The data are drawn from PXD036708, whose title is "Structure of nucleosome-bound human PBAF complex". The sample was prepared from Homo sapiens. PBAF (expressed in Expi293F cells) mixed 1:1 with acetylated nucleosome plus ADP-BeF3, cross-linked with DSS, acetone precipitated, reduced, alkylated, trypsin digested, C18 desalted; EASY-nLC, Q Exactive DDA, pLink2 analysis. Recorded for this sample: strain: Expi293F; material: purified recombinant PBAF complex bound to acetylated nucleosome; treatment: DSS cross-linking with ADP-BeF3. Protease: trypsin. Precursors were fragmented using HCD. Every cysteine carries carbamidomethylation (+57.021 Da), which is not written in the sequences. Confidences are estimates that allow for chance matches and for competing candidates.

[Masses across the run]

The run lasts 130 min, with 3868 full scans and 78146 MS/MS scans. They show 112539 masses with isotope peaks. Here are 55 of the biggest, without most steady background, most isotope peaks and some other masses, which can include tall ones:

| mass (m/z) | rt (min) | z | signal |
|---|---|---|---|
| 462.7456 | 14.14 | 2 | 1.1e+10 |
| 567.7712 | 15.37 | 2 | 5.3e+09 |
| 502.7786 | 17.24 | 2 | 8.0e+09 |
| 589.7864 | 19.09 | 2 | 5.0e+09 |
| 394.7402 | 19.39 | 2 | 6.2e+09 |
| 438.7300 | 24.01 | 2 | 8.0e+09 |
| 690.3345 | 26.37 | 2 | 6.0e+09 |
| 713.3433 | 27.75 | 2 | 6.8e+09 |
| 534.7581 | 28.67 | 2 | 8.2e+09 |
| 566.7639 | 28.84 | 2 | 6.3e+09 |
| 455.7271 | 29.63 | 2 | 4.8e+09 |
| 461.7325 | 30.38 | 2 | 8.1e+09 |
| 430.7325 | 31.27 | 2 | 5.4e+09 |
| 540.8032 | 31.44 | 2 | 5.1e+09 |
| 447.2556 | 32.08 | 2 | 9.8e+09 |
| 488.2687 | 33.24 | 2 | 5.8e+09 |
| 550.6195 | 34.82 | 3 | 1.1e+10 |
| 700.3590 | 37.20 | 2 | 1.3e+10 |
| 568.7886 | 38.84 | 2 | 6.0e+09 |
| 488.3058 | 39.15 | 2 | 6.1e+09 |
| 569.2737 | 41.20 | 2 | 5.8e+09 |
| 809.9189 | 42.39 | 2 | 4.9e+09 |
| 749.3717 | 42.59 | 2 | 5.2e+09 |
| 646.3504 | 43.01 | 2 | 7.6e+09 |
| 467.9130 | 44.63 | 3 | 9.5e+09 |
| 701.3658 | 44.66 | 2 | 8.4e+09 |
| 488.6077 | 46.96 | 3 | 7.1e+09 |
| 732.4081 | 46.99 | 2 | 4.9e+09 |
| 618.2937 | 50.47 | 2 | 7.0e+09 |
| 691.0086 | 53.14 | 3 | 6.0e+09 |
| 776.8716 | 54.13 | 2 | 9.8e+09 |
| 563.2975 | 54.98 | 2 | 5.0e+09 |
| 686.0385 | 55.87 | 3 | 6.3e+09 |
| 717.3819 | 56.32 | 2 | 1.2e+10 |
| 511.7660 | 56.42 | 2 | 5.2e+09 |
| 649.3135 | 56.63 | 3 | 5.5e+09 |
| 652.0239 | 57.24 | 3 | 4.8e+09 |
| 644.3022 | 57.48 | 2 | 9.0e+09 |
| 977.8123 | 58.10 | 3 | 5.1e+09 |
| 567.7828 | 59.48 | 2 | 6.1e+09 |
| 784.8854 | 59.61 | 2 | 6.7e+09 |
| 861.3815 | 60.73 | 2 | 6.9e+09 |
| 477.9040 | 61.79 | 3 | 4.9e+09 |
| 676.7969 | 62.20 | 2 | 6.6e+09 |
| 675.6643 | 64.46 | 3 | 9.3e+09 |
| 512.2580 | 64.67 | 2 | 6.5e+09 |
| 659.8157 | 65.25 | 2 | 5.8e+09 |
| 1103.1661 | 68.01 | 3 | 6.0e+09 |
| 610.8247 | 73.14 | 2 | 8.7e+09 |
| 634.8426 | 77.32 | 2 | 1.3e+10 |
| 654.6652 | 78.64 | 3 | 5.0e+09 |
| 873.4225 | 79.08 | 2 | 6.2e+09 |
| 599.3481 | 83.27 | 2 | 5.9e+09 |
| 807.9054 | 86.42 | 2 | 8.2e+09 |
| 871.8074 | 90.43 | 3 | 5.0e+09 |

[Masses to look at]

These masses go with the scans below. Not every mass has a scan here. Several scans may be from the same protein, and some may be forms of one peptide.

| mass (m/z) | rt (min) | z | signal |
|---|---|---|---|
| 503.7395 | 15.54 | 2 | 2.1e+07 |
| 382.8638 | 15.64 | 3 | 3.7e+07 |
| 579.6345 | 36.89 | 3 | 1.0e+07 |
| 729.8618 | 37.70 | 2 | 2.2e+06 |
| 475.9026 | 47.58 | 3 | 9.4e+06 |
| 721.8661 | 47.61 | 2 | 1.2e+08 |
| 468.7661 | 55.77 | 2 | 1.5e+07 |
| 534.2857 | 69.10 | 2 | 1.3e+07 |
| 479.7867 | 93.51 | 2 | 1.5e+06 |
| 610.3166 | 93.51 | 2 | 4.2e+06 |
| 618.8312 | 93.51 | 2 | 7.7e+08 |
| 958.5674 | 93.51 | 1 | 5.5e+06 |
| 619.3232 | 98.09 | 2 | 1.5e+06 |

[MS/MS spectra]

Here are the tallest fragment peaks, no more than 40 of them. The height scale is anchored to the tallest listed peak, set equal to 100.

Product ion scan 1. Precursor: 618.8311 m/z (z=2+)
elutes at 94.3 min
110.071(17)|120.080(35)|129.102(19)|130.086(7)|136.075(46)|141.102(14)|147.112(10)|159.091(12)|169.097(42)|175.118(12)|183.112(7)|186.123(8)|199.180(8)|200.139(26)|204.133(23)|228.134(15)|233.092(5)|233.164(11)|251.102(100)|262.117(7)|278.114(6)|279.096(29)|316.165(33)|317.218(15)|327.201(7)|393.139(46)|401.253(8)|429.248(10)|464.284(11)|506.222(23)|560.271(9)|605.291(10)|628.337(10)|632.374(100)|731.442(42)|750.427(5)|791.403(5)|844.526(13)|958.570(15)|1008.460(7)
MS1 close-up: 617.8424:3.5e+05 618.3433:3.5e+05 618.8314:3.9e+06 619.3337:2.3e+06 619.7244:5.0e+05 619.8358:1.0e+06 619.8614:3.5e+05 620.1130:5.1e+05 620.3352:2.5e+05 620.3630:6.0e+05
Interpretation: DYNLVPAFLGK
P(correct): 99%
Fragment annotation:
| m/z | ion |
|---|---|
| 120.080 | immonium F |
| 129.102 | y1-H2O |
| 130.086 | y1-NH3 |
| 136.075 | immonium Y |
| 141.102 | int. PA-CO |
| 147.112 | y1 |
| 169.097 | int. PA |
| 186.123 | y2-H2O |
| 200.139 | int. NL-CO |
| 204.133 | y2 |
| 228.134 | int. NL |
| 251.102 | a2 |
| 278.114 | int. YN |
| 279.096 | b2 |
| 316.165 | int. PAF |
| 317.218 | y3 |
| 327.201 | int. NLV |
| 393.139 | b3 |
| 429.248 | int. PAFL |
| 464.284 | y4 |
| 506.222 | b4 |
| 605.291 | b5 |
| 632.374 | y6 |
| 731.442 | y7 |
| 844.526 | y8 |
| 958.570 | y9 |

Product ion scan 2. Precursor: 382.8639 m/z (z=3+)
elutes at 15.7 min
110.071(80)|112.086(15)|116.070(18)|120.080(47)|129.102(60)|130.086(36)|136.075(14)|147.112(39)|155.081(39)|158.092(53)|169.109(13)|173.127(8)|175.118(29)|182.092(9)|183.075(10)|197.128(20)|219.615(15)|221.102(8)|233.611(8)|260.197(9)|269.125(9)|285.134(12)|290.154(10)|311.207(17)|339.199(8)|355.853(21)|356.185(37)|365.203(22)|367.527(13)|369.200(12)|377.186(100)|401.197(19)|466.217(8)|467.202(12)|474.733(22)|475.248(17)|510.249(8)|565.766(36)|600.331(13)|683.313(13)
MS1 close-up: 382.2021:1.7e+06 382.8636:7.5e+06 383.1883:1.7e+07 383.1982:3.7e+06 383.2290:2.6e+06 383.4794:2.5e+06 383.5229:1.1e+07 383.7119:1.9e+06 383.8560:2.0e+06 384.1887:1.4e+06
Interpretation: RAHVDMYVR
P(correct): 98%
Fragment annotation:
| m/z | ion |
|---|---|
| 110.071 | immonium H |
| 112.086 | immonium R-NH3 |
| 136.075 | immonium Y |
| 158.092 | y1-NH3 |
| 175.118 | y1 |
| 290.154 | b5++ |
| 365.203 | b3 |
| 377.186 | prec-NH3+++ |
| 683.313 | y5 |

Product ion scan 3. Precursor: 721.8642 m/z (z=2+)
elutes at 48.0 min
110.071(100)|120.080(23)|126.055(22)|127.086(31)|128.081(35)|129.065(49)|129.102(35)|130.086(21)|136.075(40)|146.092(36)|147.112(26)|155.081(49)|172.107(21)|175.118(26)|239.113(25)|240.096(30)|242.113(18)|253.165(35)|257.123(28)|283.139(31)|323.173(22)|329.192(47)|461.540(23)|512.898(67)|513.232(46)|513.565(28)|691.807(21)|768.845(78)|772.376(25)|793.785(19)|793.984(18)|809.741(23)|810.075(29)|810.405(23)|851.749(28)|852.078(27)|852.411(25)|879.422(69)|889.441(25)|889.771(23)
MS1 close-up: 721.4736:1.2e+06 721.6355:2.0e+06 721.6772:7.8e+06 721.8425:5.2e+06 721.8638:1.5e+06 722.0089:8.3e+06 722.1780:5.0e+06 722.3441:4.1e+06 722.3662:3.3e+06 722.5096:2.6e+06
Interpretation: LRPLYQFMSCK
P(correct): 60%
Fragment annotation:
| m/z | ion |
|---|---|
| 120.080 | immonium F |
| 129.102 | y1-H2O |
| 130.086 | y1-NH3 |
| 136.075 | immonium Y |
| 147.112 | y1 |
| 253.165 | b2-NH3 |

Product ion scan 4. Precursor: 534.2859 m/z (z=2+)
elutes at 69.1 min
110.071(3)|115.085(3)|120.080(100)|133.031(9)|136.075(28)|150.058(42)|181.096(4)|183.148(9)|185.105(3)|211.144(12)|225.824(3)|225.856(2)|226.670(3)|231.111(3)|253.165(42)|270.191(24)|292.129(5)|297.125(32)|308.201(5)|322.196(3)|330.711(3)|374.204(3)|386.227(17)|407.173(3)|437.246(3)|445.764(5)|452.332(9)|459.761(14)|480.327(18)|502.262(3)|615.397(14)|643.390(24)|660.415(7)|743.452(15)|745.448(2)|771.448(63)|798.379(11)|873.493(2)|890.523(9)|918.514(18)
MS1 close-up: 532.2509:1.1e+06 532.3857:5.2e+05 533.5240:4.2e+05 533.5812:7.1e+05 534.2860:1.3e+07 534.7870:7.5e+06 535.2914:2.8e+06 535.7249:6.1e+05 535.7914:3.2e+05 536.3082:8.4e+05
Interpretation: LRPLYQFM
P(correct): 98%
Fragment annotation:
| m/z | ion |
|---|---|
| 120.080 | immonium F |
| 136.075 | immonium Y |
| 150.058 | y1 |
| 183.148 | int. PL-CO |
| 211.144 | int. PL |
| 253.165 | b2-NH3 |
| 270.191 | b2 |
| 292.129 | int. YQ |
| 297.125 | y2 |
| 322.196 | b5++ |
| 374.204 | int. PLY |
| 386.227 | b6++ |
| 407.173 | y3-H2O |
| 452.332 | a4 |
| 459.761 | b7++ |
| 480.327 | b4 |
| 502.262 | int. PLYQ |
| 615.397 | a5 |
| 643.390 | b5 |
| 743.452 | a6 |
| 771.448 | b6 |
| 798.379 | y6 |
| 890.523 | a7 |
| 918.514 | b7 |

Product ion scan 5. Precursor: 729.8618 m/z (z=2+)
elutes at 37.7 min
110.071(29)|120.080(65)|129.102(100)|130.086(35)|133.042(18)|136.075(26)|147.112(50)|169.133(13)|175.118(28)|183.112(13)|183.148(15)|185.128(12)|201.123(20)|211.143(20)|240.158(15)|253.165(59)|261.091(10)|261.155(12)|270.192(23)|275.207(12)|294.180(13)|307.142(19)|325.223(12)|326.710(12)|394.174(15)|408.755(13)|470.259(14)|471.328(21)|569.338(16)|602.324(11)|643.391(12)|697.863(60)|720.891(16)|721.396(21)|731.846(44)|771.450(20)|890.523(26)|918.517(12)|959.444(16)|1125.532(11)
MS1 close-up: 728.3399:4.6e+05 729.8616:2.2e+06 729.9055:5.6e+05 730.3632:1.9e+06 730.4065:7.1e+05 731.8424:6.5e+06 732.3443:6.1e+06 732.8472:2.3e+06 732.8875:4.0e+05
Relative to scan 4, the neutral mass is about 391.15 Da heavier. Recurring here: scan 4's b2, b5, b6 and b7.
Interpretation: LRPLYQFM(ox)SCK
P(correct): 99%
Fragment annotation:
| m/z | ion |
|---|---|
| 120.080 | immonium F |
| 129.102 | y1-H2O |
| 130.086 | y1-NH3 |
| 133.042 | immonium C(cam) |
| 136.075 | immonium Y |
| 147.112 | y1 |
| 253.165 | b2-NH3 |
| 270.192 | b2 |
| 307.142 | y2 |
| 394.174 | y3 |
| 643.391 | b5 |
| 697.863 | prec-CH4SO++ |
| 771.450 | b6 |
| 890.523 | a7 |
| 918.517 | b7 |
| 1125.532 | y9-CH4SO |

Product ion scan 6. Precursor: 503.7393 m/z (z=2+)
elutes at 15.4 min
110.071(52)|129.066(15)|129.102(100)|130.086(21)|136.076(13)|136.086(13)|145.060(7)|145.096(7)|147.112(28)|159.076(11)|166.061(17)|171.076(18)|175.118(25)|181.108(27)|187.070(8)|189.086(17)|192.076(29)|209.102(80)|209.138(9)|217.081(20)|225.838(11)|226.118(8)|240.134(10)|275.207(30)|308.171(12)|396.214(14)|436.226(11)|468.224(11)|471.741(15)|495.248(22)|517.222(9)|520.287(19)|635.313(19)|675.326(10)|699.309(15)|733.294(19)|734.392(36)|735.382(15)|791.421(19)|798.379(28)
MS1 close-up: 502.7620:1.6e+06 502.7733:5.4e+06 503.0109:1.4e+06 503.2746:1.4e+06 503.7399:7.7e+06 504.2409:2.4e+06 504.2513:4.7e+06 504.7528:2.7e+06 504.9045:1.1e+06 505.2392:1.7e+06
Interpretation: AHVDM(ox)YVR
P(correct): 99%
Fragment annotation:
| m/z | ion |
|---|---|
| 110.071 | immonium H |
| 136.076 | immonium Y |
| 175.118 | y1 |
| 181.108 | a2 |
| 209.102 | b2 |
| 308.171 | b3 |
| 436.226 | y7-CH4SO++ |
| 468.224 | y7++ |
| 471.741 | prec-CH4SO++ |
| 520.287 | y4-CH4SO |
| 635.313 | y5-CH4SO |
| 699.309 | y5 |
| 733.294 | b6 |
| 798.379 | y6 |

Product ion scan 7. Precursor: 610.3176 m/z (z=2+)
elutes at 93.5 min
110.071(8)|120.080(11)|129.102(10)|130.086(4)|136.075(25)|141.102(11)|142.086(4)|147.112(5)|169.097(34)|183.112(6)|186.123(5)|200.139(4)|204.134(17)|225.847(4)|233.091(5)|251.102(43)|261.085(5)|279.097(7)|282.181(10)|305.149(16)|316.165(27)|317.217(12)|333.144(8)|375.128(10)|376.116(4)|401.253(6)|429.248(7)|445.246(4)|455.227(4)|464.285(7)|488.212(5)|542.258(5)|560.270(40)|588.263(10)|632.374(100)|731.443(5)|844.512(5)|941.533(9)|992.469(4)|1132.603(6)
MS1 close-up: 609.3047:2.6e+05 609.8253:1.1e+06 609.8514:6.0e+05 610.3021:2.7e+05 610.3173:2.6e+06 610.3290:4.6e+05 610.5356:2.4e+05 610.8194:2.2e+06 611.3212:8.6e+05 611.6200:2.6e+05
Against scan 1, this peptide measures about 17.03 Da lighter. The peaks in common include scan 1's b2, y1, y2, y3, y4, y6 and y7. Moved by the same mass: scan 1's b3 to 376.116, b5 to 588.263, y9 to 941.533.
Interpretation: DYN(-nh3)LVPAFLGK
P(correct): 75%
Fragment annotation:
| m/z | ion |
|---|---|
| 120.080 | immonium F |
| 129.102 | y1-H2O |
| 130.086 | y1-NH3 |
| 136.075 | immonium Y |
| 141.102 | int. PA-CO |
| 147.112 | y1 |
| 169.097 | int. PA |
| 186.123 | y2-H2O |
| 204.134 | y2 |
| 251.102 | a2 |
| 261.085 | b2-H2O |
| 279.097 | b2 |
| 316.165 | int. PAF |
| 317.217 | y3 |
| 376.116 | b3 |
| 429.248 | int. PAFL |
| 464.285 | y4 |
| 560.270 | a5 |
| 588.263 | b5 |
| 632.374 | y6 |
| 731.443 | y7 |
| 941.533 | y9 |

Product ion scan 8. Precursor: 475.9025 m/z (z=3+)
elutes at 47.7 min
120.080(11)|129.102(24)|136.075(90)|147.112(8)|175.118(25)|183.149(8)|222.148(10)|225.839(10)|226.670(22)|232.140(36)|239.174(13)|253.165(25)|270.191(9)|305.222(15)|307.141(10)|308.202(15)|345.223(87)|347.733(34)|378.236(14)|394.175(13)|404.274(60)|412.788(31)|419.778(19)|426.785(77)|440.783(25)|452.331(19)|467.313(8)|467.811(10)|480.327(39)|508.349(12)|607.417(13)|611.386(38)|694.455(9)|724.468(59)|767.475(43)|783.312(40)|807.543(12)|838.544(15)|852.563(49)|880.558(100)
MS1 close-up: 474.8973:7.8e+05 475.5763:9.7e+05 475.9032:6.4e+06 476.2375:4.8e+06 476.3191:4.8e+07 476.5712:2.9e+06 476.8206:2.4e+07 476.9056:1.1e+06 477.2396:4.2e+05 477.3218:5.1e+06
Compared with scan 5, this peptide measures about 33.02 Da lighter. The peaks in common include that scan's b2, y1, y2 and y3.
Interpretation: LRPLYQ(-nh3)FMSCK
P(correct): 65%
Fragment annotation:
| m/z | ion |
|---|---|
| 120.080 | immonium F |
| 129.102 | y1-H2O |
| 136.075 | immonium Y |
| 147.112 | y1 |
| 175.118 | b3-H2O++ |
| 253.165 | b2-NH3 |
| 270.191 | b2 |
| 307.141 | y2 |
| 394.175 | y3 |
| 452.331 | a4 |
| 480.327 | b4 |
| 783.312 | y6 |

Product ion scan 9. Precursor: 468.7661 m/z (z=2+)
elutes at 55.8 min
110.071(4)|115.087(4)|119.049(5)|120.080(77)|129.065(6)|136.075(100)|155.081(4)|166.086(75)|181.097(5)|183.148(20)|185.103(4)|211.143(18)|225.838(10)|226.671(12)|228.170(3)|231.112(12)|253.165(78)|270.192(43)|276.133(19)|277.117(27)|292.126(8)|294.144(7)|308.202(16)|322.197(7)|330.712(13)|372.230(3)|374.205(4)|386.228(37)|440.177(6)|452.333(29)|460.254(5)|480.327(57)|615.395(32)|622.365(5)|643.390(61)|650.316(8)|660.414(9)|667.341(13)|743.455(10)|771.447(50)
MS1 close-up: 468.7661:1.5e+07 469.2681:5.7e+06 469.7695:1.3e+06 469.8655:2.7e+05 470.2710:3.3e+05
Compared with scan 4, the neutral mass is about 131.04 Da lighter. The peaks in common include scan 4's b2, b4, b5, b5++, b6 and b6++. Shifted by that mass: scan 4's y2 to 166.086 (y1 here), y6 to 667.341 (y5 here).
Interpretation: LRPLYQF
P(correct): 90%
Fragment annotation:
| m/z | ion |
|---|---|
| 120.080 | immonium F |
| 136.075 | immonium Y |
| 166.086 | y1 |
| 183.148 | int. PL-CO |
| 211.143 | int. PL |
| 253.165 | b2-NH3 |
| 270.192 | b2 |
| 276.133 | y2-H2O |
| 277.117 | y2-NH3 |
| 292.126 | int. YQ |
| 294.144 | y2 |
| 322.197 | b5++ |
| 374.205 | int. PLY |
| 386.228 | b6++ |
| 440.177 | y3-NH3 |
| 452.333 | a4 |
| 460.254 | prec-NH3++ |
| 480.327 | b4 |
| 615.395 | a5 |
| 643.390 | b5 |
| 650.316 | y5-NH3 |
| 667.341 | y5 |
| 743.455 | a6 |
| 771.447 | b6 |

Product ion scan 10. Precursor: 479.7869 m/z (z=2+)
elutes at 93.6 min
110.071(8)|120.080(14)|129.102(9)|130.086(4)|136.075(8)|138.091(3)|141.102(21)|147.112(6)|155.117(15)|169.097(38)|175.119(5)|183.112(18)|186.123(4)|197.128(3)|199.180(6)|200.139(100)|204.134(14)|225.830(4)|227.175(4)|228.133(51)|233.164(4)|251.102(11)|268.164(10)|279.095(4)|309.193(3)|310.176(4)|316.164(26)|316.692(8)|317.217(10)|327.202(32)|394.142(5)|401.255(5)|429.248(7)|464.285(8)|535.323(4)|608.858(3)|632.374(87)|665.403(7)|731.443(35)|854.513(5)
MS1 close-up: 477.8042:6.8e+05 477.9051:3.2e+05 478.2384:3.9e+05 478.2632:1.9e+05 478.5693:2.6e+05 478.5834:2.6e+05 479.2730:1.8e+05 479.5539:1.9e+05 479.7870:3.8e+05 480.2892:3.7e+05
Relative to scan 1, this peptide measures about 278.09 Da lighter. The two peak together, so the shorter may have broken off the longer in the ion source. Recurring here: scan 1's y1, y2, y3, y4, y6 and y7. Moved by the same mass: that scan's b4 to 228.133 (b2 here), b5 to 327.202 (b3 here).
Interpretation: NLVPAFLGK
P(correct): 99%
Fragment annotation:
| m/z | ion |
|---|---|
| 120.080 | immonium F |
| 129.102 | y1-H2O |
| 130.086 | y1-NH3 |
| 141.102 | int. PA-CO |
| 147.112 | y1 |
| 169.097 | int. PA |
| 186.123 | y2-H2O |
| 197.128 | int. VP |
| 200.139 | a2 |
| 204.134 | y2 |
| 228.133 | b2 |
| 268.164 | y5++ |
| 309.193 | b3-H2O |
| 310.176 | b3-NH3 |
| 316.164 | int. PAF |
| 316.692 | y6++ |
| 317.217 | y3 |
| 327.202 | b3 |
| 429.248 | int. PAFL |
| 464.285 | y4 |
| 535.323 | y5 |
| 632.374 | y6 |
| 731.443 | y7 |

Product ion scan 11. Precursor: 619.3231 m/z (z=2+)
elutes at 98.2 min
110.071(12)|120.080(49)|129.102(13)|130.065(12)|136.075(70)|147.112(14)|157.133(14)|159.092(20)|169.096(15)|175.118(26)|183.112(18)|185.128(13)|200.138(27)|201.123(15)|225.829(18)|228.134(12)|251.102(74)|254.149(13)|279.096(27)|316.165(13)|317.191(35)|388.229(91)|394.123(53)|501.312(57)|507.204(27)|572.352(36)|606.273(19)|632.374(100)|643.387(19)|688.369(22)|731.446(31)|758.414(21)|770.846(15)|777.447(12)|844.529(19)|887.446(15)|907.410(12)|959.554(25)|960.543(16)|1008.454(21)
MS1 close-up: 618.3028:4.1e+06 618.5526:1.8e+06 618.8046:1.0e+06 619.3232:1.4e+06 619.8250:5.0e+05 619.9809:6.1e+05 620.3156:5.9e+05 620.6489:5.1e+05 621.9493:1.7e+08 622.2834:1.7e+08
Relative to scan 1, this peptide measures about 0.98 Da heavier. Recurring here: that scan's b2, y1, y6, y7 and y8. Moved by the same mass: that scan's b3 to 394.123, b4 to 507.204, b5 to 606.273, y9 to 959.554.
Interpretation: DYN(deam)LVPAFLGK
P(correct): 99%
Fragment annotation:
| m/z | ion |
|---|---|
| 120.080 | immonium F |
| 129.102 | y1-H2O |
| 136.075 | immonium Y |
| 147.112 | y1 |
| 169.096 | int. PA |
| 251.102 | a2 |
| 279.096 | b2 |
| 316.165 | int. PAF |
| 394.123 | b3 |
| 507.204 | b4 |
| 606.273 | b5 |
| 632.374 | y6 |
| 731.446 | y7 |
| 844.529 | y8 |
| 959.554 | y9 |

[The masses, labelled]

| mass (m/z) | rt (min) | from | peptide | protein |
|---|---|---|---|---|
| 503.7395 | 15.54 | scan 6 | AHVDM(ox)YVR | TADA2B |
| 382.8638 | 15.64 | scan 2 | RAHVDMYVR | TADA2B |
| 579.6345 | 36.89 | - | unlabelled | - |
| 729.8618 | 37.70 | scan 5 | LRPLYQFM(ox)SCK | TADA2B |
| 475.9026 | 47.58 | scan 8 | LRPLYQ(-nh3)FMSCK (uncertain) | TADA2B, if the peptide is right |
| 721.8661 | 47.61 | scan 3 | LRPLYQFMSCK (uncertain) | TADA2B, if the peptide is right |
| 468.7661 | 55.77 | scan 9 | LRPLYQF | TADA2B |
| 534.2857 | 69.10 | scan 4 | LRPLYQFM | TADA2B |
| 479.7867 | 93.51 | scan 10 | NLVPAFLGK | TADA2B |
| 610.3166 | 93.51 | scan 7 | DYN(-nh3)LVPAFLGK (uncertain) | TADA2B, if the peptide is right |
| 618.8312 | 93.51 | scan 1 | DYNLVPAFLGK | TADA2B |
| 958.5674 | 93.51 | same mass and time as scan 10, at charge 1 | NLVPAFLGK | TADA2B |
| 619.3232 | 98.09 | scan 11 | DYN(deam)LVPAFLGK | TADA2B |

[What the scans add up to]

- Scans 1, 2, 4, 5, 6, 9, 10 and 11: 7 peptides of Transcriptional adapter 2-beta (TADA2B, Q86TJ2). These scans cover residues 203-211, 225-235 and 259-269 of its 420 residues. Scans 3, 7 and 8 may belong here too.